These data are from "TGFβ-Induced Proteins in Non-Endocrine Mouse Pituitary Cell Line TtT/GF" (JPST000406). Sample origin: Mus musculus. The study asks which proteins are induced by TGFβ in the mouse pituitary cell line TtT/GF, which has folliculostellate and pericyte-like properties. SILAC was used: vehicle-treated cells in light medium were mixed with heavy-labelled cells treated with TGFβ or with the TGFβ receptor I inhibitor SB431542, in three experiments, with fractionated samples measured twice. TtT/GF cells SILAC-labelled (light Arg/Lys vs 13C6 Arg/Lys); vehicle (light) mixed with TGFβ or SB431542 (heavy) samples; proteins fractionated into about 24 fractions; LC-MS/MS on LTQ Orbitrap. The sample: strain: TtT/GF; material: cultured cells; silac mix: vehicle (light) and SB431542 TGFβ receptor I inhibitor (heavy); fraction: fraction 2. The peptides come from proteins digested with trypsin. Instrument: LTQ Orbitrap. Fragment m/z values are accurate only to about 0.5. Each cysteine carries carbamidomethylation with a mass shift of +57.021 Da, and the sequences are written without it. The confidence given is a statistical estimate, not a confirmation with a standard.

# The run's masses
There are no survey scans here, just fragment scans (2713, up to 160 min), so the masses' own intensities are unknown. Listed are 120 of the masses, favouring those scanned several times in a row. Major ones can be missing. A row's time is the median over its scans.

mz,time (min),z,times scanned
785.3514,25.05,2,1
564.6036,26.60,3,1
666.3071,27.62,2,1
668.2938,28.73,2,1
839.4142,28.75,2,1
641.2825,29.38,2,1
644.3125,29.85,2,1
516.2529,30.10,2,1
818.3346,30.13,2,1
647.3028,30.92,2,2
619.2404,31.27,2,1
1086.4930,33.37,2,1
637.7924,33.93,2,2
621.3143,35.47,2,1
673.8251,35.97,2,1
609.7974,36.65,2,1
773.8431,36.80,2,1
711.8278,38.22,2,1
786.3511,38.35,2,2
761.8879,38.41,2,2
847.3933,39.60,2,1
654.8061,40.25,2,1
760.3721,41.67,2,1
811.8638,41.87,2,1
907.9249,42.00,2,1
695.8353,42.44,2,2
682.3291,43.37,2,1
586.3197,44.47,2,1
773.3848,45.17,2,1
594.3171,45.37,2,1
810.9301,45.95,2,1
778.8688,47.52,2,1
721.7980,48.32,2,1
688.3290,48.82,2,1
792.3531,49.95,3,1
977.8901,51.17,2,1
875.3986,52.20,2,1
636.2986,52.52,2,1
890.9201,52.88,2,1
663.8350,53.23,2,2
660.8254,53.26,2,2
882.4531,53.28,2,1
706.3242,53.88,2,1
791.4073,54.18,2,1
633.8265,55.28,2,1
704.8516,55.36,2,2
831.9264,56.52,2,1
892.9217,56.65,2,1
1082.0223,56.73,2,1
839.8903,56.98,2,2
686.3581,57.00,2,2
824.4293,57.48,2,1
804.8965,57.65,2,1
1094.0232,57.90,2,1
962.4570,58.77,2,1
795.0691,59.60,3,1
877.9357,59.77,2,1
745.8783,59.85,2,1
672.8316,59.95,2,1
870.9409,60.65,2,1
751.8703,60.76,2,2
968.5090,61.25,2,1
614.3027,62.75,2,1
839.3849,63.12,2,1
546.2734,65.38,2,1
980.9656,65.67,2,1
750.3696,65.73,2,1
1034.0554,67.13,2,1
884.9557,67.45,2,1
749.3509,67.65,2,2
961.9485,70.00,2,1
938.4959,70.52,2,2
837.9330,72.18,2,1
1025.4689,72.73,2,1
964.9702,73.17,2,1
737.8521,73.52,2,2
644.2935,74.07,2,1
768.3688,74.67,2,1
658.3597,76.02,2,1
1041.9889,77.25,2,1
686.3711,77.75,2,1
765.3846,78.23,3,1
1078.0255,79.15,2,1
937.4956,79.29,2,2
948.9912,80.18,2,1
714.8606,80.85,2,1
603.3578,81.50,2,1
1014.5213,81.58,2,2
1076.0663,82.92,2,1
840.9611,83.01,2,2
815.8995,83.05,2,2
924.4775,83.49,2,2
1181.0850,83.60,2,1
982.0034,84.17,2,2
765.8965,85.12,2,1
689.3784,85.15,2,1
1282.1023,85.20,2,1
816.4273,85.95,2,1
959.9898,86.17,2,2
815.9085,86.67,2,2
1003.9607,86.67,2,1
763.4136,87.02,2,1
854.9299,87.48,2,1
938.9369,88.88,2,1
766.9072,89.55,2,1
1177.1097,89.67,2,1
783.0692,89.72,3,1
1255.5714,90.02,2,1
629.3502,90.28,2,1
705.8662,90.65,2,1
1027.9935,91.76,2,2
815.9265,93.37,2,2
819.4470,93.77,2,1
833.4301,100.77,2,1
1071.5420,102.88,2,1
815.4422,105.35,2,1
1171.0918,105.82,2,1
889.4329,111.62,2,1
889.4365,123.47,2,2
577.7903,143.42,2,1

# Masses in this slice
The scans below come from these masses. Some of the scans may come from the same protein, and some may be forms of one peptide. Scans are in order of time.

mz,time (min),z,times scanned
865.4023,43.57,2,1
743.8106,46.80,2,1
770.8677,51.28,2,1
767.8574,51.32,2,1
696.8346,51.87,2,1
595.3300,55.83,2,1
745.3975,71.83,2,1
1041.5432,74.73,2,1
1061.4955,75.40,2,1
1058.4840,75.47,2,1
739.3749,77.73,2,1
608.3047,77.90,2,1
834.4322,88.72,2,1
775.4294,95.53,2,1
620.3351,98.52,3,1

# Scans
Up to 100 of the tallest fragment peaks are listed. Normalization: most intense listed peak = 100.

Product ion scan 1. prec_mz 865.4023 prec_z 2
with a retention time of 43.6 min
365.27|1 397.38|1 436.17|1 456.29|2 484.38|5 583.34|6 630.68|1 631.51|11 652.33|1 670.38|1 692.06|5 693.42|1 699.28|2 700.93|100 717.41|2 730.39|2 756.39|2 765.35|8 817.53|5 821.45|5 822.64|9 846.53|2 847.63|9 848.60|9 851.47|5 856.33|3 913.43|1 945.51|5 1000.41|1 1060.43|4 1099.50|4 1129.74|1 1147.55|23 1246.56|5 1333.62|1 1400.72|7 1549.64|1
Call: AEEPGVSDQSVFSSER[+6.0201], confident
Source protein: Lamina-associated polypeptide 2, isoforms alpha/zeta (Tmpo, Q61033)
Annotation: 700.93 (y13 2+), 1147.55 (y10), 631.51 (y5), 765.35 (y14 2+), 1400.72 (y13), 583.34 (b6), 945.51 (y8), 817.53 (y7), 692.06 (y13-H2O 2+), 1099.50 (b11), 1060.43 (y9), 856.33 (parent-H2O 2+), 730.39 (y6), 1333.62 (b13), 913.43 (b9), 670.38 (b7), 652.33 (b7-H2O), 1000.41 (b10)

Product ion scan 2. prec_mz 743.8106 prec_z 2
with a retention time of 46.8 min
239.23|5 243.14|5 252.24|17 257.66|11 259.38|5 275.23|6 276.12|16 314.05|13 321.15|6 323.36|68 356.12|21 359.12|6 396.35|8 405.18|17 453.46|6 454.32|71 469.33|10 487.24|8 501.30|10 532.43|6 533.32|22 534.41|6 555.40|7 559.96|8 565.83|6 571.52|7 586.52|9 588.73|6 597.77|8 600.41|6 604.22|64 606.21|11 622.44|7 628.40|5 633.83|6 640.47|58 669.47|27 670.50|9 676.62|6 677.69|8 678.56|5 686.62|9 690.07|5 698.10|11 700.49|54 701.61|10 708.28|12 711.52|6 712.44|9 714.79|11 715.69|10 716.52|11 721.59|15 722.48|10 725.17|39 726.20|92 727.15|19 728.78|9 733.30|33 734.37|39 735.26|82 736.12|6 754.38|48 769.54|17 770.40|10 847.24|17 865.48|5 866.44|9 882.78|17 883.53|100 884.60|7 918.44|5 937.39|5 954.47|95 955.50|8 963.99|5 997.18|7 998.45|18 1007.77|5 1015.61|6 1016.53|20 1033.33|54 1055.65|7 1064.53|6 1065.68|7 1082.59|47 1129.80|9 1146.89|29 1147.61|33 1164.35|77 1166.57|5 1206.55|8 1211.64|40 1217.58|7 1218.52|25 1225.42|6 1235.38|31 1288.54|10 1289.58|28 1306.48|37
Call: DCEQAENWMAAR[+6.0201], confident
Source protein: Spectrin alpha chain, non-erythrocytic 1 (Sptan1, P16546)
Annotation: 883.53 (y7), 954.47 (y8), 735.26 (parent-H2O 2+), 1164.35 (b9), 454.32 (y4), 323.36 (y3), 604.22 (b5), 640.47 (y5), 1033.33 (b8), 754.38 (y6), 1082.59 (y9), 1211.64 (y10), 1306.48 (b11), 733.30 (b6), 1235.38 (b10), 1289.58 (b11-NH3), 1218.52 (b10-NH3), 533.32 (b4), 1016.53 (b8-NH3), 847.24 (b7), 252.24 (y2), 405.18 (b3), 276.12 (b2), 1288.54 (b11-H2O), 866.44 (y7-NH3), 686.62 (y11 2+), 955.50 (y8 isotope), 1065.68 (y9-NH3), 1217.58 (b10-H2O), 884.60 (y7 isotope), 622.44 (y5-H2O), 534.41 (b4 isotope), 1064.53 (y9-H2O), 865.48 (y7-H2O), 937.39 (y8-NH3)

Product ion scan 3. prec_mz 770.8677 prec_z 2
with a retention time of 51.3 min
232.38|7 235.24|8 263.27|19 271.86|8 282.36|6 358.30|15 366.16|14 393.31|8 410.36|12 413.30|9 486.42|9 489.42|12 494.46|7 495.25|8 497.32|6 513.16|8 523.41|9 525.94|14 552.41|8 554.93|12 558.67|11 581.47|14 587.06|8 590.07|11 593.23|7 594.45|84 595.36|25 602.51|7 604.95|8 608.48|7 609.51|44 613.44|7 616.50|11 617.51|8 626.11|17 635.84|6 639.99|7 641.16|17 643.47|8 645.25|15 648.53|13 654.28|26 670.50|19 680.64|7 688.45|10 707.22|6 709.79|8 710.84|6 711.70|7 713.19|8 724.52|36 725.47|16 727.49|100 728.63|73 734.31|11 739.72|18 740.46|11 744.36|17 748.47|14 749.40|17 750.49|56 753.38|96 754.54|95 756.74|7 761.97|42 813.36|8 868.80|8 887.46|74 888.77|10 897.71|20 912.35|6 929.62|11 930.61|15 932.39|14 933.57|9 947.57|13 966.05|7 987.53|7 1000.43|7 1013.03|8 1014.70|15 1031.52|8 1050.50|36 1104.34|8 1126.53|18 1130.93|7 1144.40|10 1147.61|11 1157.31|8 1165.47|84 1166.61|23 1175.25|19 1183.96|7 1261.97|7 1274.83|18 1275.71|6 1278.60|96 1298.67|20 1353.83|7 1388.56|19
Call: YVIDYYDGGEVNK[+6.0201], confident
Source protein: Holocytochrome c-type synthase (Hccs, P53702)
Annotation: 1278.60 (y11), 1165.47 (y10), 887.46 (y8), 609.51 (y6), 761.97 (parent-H2O 2+), 724.52 (y7), 1050.50 (y9), 654.28 (b5), 1166.61 (y10 isotope), 1388.56 (b12), 263.27 (b2), 725.47 (y7 isotope), 358.30 (b3-H2O), 366.16 (y3), 525.94 (y9 2+), 932.39 (b7), 933.57 (b7 isotope), 552.41 (y5), 235.24 (a2), 495.25 (y4), 639.99 (y11 2+), 707.22 (y7-NH3)

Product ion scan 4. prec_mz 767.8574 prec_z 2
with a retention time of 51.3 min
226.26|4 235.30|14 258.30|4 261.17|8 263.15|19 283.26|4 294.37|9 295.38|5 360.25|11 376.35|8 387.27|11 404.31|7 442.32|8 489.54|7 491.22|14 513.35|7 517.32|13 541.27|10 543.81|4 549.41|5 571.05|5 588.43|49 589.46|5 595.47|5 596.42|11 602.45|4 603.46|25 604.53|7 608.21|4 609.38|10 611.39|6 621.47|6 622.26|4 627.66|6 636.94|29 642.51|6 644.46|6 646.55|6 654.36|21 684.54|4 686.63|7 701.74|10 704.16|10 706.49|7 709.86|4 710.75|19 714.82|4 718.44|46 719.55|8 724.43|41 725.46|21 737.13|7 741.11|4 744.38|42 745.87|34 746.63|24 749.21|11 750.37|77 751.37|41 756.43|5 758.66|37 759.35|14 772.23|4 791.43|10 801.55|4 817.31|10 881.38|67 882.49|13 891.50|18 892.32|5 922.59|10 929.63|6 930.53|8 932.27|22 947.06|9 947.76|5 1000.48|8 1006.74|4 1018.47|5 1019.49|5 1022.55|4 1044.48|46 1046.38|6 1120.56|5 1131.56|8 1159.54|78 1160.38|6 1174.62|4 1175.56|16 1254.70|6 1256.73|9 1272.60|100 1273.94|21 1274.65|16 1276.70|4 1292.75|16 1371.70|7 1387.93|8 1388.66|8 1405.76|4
Against scan 3, the neutral mass is about 6.02 Da lighter. Shared peaks include that scan's b2, b5 and b12. Moved by the same mass: scan 3's y3 to 360.25, y6 to 603.46, y7 to 718.44, y8 to 881.38, y9 to 1044.48.
Call: YVIDYYDGGEVNK, confident
Source protein: Holocytochrome c-type synthase (Hccs, P53702)
Annotation: 1272.60 (y11), 1159.54 (y10), 881.38 (y8), 1044.48 (y9), 718.44 (y7), 758.66 (parent-H2O 2+), 636.94 (y11 2+), 603.46 (y6), 654.36 (b5), 263.15 (b2), 1175.56 (b10), 1274.65 (b11), 491.22 (b4), 235.30 (a2), 882.49 (y8 isotope), 360.25 (y3), 817.31 (b6), 719.55 (y7 isotope), 261.17 (y2), 376.35 (b3), 1388.66 (b12), 604.53 (y6 isotope), 1254.70 (y11-H2O), 1160.38 (y10 isotope), 1046.38 (b9), 1018.47 (a9)

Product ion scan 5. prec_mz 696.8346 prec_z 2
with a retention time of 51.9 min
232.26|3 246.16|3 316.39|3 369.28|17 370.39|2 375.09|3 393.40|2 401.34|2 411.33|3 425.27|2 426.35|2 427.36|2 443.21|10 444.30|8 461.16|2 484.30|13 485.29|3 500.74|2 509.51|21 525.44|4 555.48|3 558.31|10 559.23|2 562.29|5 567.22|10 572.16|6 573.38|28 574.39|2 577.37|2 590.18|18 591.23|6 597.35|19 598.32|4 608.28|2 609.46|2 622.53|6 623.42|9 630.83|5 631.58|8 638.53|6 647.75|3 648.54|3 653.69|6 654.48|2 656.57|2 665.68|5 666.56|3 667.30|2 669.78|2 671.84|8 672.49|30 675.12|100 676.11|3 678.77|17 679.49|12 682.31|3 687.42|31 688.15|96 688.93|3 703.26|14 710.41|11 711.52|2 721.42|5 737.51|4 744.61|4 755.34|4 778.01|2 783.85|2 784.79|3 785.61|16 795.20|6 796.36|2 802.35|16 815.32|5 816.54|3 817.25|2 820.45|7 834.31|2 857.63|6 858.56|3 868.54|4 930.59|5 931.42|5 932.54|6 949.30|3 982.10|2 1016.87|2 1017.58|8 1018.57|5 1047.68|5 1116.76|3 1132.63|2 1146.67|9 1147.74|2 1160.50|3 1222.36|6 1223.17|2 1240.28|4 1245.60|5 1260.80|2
Call: ESEDFIVEQYK[+6.0201], confident
Source protein: DNA replication licensing factor MCM6 (Mcm6, P97311)
Annotation: 688.15 (parent-H2O 2+), 672.49 (y5), 573.38 (y4), 590.18 (b5-H2O), 802.35 (b7-H2O), 785.61 (y6), 703.26 (b6-H2O), 443.21 (b4-H2O), 623.42 (y10-H2O 2+), 820.45 (b7), 591.23 (b5-H2O isotope), 931.42 (b8-H2O), 1245.60 (y10-H2O), 721.42 (b6), 1047.68 (y8), 316.39 (y2), 574.39 (y4 isotope), 608.28 (b5)

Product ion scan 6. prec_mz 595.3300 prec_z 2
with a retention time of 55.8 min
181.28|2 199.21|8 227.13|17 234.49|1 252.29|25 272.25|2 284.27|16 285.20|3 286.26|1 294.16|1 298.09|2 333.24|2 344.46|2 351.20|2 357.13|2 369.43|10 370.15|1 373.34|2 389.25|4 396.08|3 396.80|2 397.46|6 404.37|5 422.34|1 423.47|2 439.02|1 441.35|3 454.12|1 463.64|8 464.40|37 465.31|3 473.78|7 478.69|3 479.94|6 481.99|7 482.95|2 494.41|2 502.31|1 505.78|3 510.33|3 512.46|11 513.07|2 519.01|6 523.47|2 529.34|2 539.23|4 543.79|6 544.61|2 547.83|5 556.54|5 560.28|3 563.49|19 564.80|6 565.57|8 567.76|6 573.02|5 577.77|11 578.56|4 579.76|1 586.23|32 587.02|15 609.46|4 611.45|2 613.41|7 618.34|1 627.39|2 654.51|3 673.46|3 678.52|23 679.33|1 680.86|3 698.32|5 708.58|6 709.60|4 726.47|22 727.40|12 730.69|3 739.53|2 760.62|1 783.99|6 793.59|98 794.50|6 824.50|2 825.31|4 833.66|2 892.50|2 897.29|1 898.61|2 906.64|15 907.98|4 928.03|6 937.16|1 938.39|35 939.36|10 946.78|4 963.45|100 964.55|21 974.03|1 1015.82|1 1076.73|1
Call: LIGIDDVPDAR[+6.0201], confident
Source protein: Disabled homolog 2 (Dab2, P98078)
Annotation: 963.45 (y9), 793.59 (y7), 464.40 (y4), 938.39 (b9), 586.23 (parent-H2O 2+), 252.29 (y2), 678.52 (y6), 726.47 (b7), 964.55 (y9 isotope), 563.49 (y5), 227.13 (b2), 284.27 (b3), 906.64 (y8), 727.40 (b7 isotope), 512.46 (b5), 939.36 (b9 isotope), 369.43 (a4), 199.21 (a2), 708.58 (b7-H2O), 794.50 (y7 isotope), 609.46 (b6-H2O), 465.31 (y4 isotope), 494.41 (b5-H2O), 679.33 (y6 isotope)

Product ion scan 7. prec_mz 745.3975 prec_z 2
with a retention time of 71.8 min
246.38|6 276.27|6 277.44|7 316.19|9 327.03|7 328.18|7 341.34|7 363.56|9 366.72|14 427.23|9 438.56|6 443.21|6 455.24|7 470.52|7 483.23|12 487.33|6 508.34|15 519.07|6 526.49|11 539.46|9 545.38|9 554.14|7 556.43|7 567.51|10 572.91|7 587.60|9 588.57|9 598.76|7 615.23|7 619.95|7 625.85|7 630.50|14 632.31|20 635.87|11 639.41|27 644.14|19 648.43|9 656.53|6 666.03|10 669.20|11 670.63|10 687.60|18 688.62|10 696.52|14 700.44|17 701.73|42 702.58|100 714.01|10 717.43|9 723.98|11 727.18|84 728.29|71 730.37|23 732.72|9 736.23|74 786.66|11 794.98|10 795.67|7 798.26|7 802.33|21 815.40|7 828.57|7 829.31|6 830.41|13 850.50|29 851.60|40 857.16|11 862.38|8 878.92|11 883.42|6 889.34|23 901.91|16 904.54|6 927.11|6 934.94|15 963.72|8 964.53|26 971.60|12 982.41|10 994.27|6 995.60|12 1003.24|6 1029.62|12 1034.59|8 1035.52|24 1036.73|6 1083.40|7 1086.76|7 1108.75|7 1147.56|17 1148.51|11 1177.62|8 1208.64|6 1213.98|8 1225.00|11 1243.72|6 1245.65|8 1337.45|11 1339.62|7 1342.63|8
Call: ELVLALYDYQEK[+6.0201], confident
Source protein: Spectrin alpha chain, non-erythrocytic 1 (Sptan1, P16546)
Annotation: 736.23 (parent-H2O 2+), 851.60 (y6), 639.41 (b6), 964.53 (y7), 1035.52 (y8), 802.33 (b7), 508.34 (b5-H2O), 526.49 (b5), 427.23 (a4), 1342.63 (y11-H2O), 455.24 (b4), 1208.64 (b10)

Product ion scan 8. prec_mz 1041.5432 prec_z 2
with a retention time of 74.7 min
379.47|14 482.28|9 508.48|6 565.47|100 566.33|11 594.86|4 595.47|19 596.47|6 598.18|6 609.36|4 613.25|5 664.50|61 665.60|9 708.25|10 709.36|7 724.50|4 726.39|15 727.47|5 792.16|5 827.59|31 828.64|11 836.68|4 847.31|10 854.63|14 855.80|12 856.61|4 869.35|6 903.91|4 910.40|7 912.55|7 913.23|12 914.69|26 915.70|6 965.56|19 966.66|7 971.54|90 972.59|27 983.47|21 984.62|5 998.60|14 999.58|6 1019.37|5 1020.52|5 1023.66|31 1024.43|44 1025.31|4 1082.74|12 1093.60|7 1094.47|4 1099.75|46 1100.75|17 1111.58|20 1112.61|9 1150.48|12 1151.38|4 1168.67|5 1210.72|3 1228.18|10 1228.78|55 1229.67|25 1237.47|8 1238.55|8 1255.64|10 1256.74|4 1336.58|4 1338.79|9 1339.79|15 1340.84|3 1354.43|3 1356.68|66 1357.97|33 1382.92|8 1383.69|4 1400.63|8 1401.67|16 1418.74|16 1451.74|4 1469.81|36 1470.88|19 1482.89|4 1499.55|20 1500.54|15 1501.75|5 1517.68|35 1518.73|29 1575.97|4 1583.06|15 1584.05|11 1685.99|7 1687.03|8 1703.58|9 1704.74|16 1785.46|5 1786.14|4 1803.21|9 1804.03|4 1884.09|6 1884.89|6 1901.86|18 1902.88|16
Call: EELQLLQEQGSYVGEVVR[+6.0201], confident
Source protein: 26S proteasome regulatory subunit 8 (Psmc5, P62196)
Annotation: 565.47 (y5), 971.54 (y9), 1356.68 (y12), 664.50 (y6), 1228.78 (y11), 1099.75 (y10), 1469.81 (y13), 1517.68 (b13), 827.59 (y7), 1518.73 (b13 isotope), 972.59 (y9 isotope), 914.69 (y8), 1229.67 (y11 isotope), 983.47 (b8), 1111.58 (b9), 965.56 (b8-H2O), 1470.88 (y13 isotope), 595.47 (b5-H2O), 1901.86 (b17), 1100.75 (y10 isotope), 1902.88 (b17 isotope), 1401.67 (b12-NH3), 1418.74 (b12), 1583.06 (y14), 726.39 (b6), 1339.79 (y12-NH3), 854.63 (b7), 379.47 (y3), 1150.48 (b10-H2O), 1584.05 (y14 isotope), 828.64 (y7 isotope), 566.33 (y5 isotope), 708.25 (b6-H2O), 1255.64 (b11), 1338.79 (y12-H2O), 665.60 (y6 isotope), 482.28 (b4-H2O), 1112.61 (b9 isotope), 1238.55 (b11-NH3), 1687.03 (b15-H2O isotope), 1400.63 (b12-H2O), 912.55 (y16 2+), 1685.99 (b15-H2O), 1093.60 (b9-H2O), 508.48 (y4), 1884.09 (b17-H2O), 915.70 (y8 isotope), 1168.67 (b10), 727.47 (b6 isotope), 792.16 (y14 2+), 984.62 (b8 isotope), 613.25 (b5), 836.68 (b7-H2O), 1451.74 (y13-H2O), 1256.74 (b11 isotope), 1151.38 (b10-H2O isotope), 1210.72 (y11-H2O), 1340.84 (y12-NH3 isotope)

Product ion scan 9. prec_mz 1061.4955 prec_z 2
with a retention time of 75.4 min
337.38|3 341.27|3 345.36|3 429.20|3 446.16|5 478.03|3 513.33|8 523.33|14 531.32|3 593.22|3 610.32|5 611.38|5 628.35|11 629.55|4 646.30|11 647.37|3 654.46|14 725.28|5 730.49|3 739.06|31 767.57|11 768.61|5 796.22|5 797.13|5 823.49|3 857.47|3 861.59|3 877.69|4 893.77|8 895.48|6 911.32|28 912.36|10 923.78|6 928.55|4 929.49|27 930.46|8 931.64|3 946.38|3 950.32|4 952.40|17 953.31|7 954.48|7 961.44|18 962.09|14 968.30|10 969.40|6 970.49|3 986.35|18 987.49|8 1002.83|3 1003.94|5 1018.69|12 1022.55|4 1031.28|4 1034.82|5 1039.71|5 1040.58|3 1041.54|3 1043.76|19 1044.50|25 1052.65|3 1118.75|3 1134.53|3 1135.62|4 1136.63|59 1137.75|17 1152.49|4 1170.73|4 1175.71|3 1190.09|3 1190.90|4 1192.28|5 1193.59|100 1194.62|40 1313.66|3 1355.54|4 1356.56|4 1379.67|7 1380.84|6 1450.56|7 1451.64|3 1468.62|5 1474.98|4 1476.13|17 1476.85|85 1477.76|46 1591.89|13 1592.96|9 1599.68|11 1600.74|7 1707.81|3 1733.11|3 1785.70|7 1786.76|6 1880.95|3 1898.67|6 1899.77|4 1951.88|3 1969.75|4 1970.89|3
Call: EATNDDPWGPSGQLMGEIAK[+6.0201], confident
Source protein: Clathrin interactor 1 (Clint1, Q99KN9)
Annotation: 1193.59 (y12), 1476.85 (y14), 1136.63 (y11), 1477.76 (y14 isotope), 1194.62 (y12 isotope), 739.06 (y14 2+), 911.32 (b8-H2O or y17 2+), 929.49 (b8), 986.35 (b9), 961.44 (y18 2+), 1137.75 (y11 isotope), 952.40 (y9), 523.33 (y5), 654.46 (y6), 1591.89 (y15), 1599.68 (b15), 646.30 (b6), 628.35 (b6-H2O), 767.57 (y7), 968.30 (b9-H2O), 1592.96 (y15 isotope), 930.46 (b8 isotope), 513.33 (b5-H2O), 987.49 (b9 isotope), 953.31 (y9 isotope), 1785.70 (b17), 1450.56 (b14-H2O), 1600.74 (b15 isotope), 1379.67 (y13), 895.48 (y8), 1786.76 (b17 isotope), 1380.84 (y13 isotope), 1468.62 (b14), 1039.71 (y10), 768.61 (y7 isotope), 725.28 (b7-H2O), 1355.54 (b13), 1152.49 (b11-H2O), 1022.55 (y10-NH3), 1356.56 (b13 isotope), 1118.75 (y11-H2O), 1880.95 (b18-H2O), 1040.58 (y10 isotope), 647.37 (b6 isotope), 1951.88 (b19-H2O), 1175.71 (y12-H2O), 531.32 (b5), 1052.65 (parent-H2O 2+), 337.38 (y3)

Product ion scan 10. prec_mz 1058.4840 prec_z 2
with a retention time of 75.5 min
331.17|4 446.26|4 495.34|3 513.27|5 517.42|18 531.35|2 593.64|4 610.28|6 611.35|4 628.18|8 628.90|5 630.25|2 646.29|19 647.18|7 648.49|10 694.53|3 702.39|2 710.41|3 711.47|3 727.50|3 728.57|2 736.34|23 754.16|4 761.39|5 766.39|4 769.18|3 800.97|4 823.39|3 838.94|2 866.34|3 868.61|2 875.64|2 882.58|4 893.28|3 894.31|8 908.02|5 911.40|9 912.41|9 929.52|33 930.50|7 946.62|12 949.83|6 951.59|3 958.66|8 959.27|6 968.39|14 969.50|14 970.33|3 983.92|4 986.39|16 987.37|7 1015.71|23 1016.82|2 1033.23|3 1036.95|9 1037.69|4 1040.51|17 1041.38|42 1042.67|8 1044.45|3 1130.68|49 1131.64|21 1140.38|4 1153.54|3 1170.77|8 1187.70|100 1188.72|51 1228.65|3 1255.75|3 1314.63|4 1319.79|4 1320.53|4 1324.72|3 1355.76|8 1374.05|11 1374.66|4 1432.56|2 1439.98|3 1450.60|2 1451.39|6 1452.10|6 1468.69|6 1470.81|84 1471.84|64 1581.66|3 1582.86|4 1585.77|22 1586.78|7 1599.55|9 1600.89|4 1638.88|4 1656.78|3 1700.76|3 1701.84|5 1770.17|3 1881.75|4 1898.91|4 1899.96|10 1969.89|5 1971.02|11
Relative to scan 9, this peptide measures about 6.02 Da lighter. Shared peaks include that scan's b5, b6, b8, b9, b14 and b15. Shifted by that mass: that scan's y3 to 331.17, y5 to 517.42, y6 to 648.49, y7 to 761.39, y9 to 946.62.
Call: EATNDDPWGPSGQLMGEIAK, confident
Source protein: Clathrin interactor 1 (Clint1, Q99KN9)
Annotation: 1187.70 (y12), 1470.81 (y14), 1471.84 (y14 isotope), 1188.72 (y12 isotope), 1130.68 (y11), 929.52 (b8), 1015.71 (y10-H2O), 736.34 (y14 2+), 1585.77 (y15), 1131.64 (y11 isotope), 646.29 (b6), 517.42 (y5), 986.39 (b9), 968.39 (b9-H2O), 946.62 (y9), 1374.05 (y13), 648.49 (y6), 1599.55 (b15), 911.40 (b8-H2O), 1170.77 (y12-NH3 or b11), 958.66 (y18 2+ or a9), 628.18 (b6-H2O), 930.50 (b8 isotope), 987.37 (b9 isotope), 1586.78 (y15 isotope), 647.18 (b6 isotope), 1468.69 (b14), 761.39 (y7), 908.02 (y17 2+), 513.27 (b5-H2O), 1582.86 (b15-NH3), 1638.88 (b16-H2O), 331.17 (y3), 1881.75 (b18-NH3), 1656.78 (b16), 1153.54 (b11-NH3), 1581.66 (b15-H2O), 1700.76 (y16), 1450.60 (b14-H2O), 1016.82 (y10-H2O isotope), 531.35 (b5)

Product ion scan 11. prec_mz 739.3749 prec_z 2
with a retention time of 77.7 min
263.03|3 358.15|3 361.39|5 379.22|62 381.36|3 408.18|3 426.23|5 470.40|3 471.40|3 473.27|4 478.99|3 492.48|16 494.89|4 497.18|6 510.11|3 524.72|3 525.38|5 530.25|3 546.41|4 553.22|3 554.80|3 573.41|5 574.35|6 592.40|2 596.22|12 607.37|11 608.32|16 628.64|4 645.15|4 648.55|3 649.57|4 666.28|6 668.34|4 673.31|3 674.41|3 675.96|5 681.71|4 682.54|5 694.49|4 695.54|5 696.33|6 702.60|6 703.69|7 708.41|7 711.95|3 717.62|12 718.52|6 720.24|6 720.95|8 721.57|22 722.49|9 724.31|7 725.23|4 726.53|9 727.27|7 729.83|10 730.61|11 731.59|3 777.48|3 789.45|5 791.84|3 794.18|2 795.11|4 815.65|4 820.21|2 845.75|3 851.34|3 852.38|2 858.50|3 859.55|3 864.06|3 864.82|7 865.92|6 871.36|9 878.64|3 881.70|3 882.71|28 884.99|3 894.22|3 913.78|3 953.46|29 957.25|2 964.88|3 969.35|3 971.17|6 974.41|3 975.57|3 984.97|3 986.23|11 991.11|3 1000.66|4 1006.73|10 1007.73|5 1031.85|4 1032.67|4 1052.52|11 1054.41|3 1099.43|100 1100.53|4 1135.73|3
Call: DFYVAFQDLPTR[+6.0201], confident
Source protein: DNA replication licensing factor MCM6 (Mcm6, P97311)
Annotation: 1099.43 (b9), 379.22 (y3), 953.46 (y8), 492.48 (y4), 608.32 (y10 2+), 596.22 (b5), 1052.52 (y9), 607.37 (y5), 730.61 (parent-H2O 2+), 871.36 (b7), 497.18 (a4), 1100.53 (b9 isotope), 263.03 (b2), 969.35 (b8-NH3), 408.18 (b3-H2O)

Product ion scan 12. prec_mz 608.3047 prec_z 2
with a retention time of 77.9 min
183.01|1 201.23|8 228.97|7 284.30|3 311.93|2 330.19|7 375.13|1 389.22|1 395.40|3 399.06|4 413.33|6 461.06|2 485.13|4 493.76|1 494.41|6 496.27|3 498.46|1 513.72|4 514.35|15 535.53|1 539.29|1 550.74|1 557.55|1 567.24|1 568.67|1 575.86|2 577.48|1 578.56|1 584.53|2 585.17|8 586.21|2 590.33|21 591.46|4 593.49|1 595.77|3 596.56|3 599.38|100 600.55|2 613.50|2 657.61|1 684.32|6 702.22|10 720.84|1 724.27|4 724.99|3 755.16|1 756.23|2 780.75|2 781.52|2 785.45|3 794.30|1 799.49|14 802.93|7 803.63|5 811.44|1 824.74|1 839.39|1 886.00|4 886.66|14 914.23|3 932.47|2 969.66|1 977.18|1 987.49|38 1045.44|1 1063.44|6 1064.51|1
Call: DLTSWVTEMK[+6.0201], confident
Source protein: Spectrin alpha chain, non-erythrocytic 1 (Sptan1, P16546)
Annotation: 599.38 (parent-H2O 2+), 987.49 (y8), 514.35 (y4), 886.66 (y7), 799.49 (y6), 702.22 (b6), 585.17 (b5-H2O), 201.23 (a2), 330.19 (b3), 228.97 (b2), 413.33 (y3), 684.32 (b6-H2O), 494.41 (y8 2+), 1063.44 (b9), 284.30 (y2), 785.45 (b7-H2O), 496.27 (y4-H2O), 586.21 (b5-H2O isotope), 1064.51 (b9 isotope)

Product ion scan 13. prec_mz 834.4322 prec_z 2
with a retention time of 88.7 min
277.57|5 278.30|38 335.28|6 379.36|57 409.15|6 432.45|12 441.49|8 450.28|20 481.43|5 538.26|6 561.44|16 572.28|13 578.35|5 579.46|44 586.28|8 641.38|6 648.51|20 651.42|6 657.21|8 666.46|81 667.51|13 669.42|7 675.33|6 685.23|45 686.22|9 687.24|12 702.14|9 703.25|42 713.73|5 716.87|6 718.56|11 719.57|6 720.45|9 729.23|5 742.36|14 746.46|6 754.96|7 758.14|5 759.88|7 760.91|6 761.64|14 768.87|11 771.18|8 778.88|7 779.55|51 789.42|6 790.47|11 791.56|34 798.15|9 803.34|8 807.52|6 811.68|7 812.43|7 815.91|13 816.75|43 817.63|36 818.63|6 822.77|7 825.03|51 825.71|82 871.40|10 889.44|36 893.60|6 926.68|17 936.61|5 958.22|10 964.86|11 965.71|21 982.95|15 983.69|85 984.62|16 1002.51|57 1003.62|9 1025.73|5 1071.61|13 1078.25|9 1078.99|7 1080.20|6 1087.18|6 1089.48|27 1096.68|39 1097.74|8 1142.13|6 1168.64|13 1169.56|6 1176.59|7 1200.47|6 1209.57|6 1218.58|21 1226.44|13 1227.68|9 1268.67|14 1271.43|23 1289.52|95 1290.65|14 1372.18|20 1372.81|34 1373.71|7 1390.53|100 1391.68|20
Call: VDDEILGFISEATPR[+6.0201], confident
Source protein: Lamina-associated polypeptide 2, isoforms alpha/zeta (Tmpo, Q61033)
Annotation: 1390.53 (b13), 1289.52 (b12), 983.69 (y9), 825.71 (parent-H2O 2+), 666.46 (y6), 379.36 (y3), 1002.51 (b9), 779.55 (y7), 685.23 (b6), 579.46 (y5), 1096.68 (y10), 278.30 (y2), 889.44 (b8), 1089.48 (b10), 1218.58 (b11), 1391.68 (b13 isotope), 450.28 (y4), 926.68 (y8), 984.62 (y9 isotope), 742.36 (b7), 1290.65 (b12 isotope), 667.51 (y6 isotope), 1071.61 (b10-H2O), 572.28 (b5), 871.40 (b8-H2O), 686.22 (b6 isotope), 1003.62 (b9 isotope), 1097.74 (y10 isotope), 1209.57 (y11), 1200.47 (b11-H2O)

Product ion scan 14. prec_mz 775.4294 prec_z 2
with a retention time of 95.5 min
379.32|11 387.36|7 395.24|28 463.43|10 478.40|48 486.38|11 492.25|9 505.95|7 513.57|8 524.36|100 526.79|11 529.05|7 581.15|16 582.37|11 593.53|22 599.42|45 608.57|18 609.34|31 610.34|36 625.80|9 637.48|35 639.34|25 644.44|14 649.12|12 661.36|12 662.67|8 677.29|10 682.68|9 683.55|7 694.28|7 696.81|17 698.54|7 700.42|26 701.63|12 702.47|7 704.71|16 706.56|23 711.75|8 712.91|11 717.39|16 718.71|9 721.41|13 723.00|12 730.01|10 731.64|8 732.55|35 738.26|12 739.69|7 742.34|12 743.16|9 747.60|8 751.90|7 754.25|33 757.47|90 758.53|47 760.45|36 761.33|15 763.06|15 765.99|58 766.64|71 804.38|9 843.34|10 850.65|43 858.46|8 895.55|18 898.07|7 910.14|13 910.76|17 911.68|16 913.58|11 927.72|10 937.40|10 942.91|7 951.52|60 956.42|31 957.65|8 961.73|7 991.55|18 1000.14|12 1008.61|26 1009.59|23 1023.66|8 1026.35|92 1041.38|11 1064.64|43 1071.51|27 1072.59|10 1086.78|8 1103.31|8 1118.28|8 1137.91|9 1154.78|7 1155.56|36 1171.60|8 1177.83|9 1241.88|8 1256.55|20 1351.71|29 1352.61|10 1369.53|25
Call: DEQLLTNVLETLR[+6.0201], confident
Source protein: Cleavage and polyadenylation specificity factor subunit 2 (Cpsf2, O35218)
Annotation: 524.36 (y4), 1026.35 (b9), 766.64 (parent-H2O 2+), 951.52 (y8), 599.42 (b5), 1064.64 (y9), 850.65 (y7), 1155.56 (b10), 637.48 (y5), 1351.71 (b12-H2O), 395.24 (y3), 700.42 (b6), 1008.61 (b9-H2O), 1369.53 (b12), 1256.55 (b11), 581.15 (b5-H2O), 913.58 (b8), 486.38 (b4), 1352.61 (b12-H2O isotope), 1177.83 (y10)

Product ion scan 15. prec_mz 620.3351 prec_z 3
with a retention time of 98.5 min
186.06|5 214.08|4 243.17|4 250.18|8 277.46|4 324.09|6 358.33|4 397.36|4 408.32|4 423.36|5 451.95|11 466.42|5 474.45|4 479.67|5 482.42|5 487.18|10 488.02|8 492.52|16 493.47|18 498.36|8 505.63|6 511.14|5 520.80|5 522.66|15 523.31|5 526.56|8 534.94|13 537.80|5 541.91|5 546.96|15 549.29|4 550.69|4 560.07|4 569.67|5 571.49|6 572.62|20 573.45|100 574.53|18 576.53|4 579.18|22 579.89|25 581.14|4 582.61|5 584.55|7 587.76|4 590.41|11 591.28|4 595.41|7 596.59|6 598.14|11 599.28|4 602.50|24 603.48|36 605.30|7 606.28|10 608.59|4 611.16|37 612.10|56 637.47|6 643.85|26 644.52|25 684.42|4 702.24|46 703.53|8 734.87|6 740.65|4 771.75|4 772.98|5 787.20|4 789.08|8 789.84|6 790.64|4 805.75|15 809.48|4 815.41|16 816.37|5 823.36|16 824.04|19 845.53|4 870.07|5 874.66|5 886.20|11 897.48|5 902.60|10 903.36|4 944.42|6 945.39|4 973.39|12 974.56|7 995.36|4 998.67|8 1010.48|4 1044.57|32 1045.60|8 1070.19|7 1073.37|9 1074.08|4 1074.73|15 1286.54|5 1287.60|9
Call: NVFDEAILAALEPPEPK[+6.0201], confident
Source protein: Cell division control protein 42 homolog (Cdc42, P60766)
Annotation: 573.45 (y5), 702.24 (y6), 1044.57 (b10), 643.85 (b12 2+), 579.18 (b11 2+), 574.53 (y5 isotope), 815.41 (y7), 823.36 (y15 2+), 522.66 (b10 2+), 805.75 (b15 2+), 973.39 (b9), 451.95 (b8 2+), 902.60 (b8), 487.18 (b9 2+), 1045.60 (b10 isotope), 250.18 (y2), 974.56 (b9 isotope), 605.30 (b5), 186.06 (a2), 816.37 (y7 isotope), 1286.54 (b12), 214.08 (b2)

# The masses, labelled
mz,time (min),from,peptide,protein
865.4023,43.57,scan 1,AEEPGVSDQSVFSSER[+6.0201],Tmpo
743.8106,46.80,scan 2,DCEQAENWMAAR[+6.0201],Sptan1
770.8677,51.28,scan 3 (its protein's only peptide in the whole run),YVIDYYDGGEVNK[+6.0201],Hccs (rests on one peptide)
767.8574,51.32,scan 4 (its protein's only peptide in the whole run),YVIDYYDGGEVNK,Hccs (rests on one peptide)
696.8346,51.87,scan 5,ESEDFIVEQYK[+6.0201],Mcm6
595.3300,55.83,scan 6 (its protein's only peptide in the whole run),LIGIDDVPDAR[+6.0201],Dab2 (rests on one peptide)
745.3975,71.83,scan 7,ELVLALYDYQEK[+6.0201],Sptan1
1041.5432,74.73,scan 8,EELQLLQEQGSYVGEVVR[+6.0201],Psmc5
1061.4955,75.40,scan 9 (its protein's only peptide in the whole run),EATNDDPWGPSGQLMGEIAK[+6.0201],Clint1 (rests on one peptide)
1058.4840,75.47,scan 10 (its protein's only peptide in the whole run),EATNDDPWGPSGQLMGEIAK,Clint1 (rests on one peptide)
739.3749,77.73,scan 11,DFYVAFQDLPTR[+6.0201],Mcm6
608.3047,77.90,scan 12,DLTSWVTEMK[+6.0201],Sptan1
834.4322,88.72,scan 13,VDDEILGFISEATPR[+6.0201],Tmpo
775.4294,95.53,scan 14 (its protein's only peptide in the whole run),DEQLLTNVLETLR[+6.0201],Cpsf2 (rests on one peptide)
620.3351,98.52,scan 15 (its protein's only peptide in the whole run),NVFDEAILAALEPPEPK[+6.0201],Cdc42 (rests on one peptide)

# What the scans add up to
- Scans 1 and 13: 2 peptides of Lamina-associated polypeptide 2, isoforms alpha/zeta (Tmpo, Q61033). These scans cover residues 340-355 and 535-549 of its 693 residues.
- Scans 2, 7 and 12: 3 peptides of Spectrin alpha chain, non-erythrocytic 1 (Sptan1, P16546). These scans cover residues 372-381, 970-981 and 1453-1464 of its 2472 residues.
- Scans 5 and 11: 2 peptides of DNA replication licensing factor MCM6 (Mcm6, P97311). These scans cover residues 109-120 and 589-599 of its 821 residues.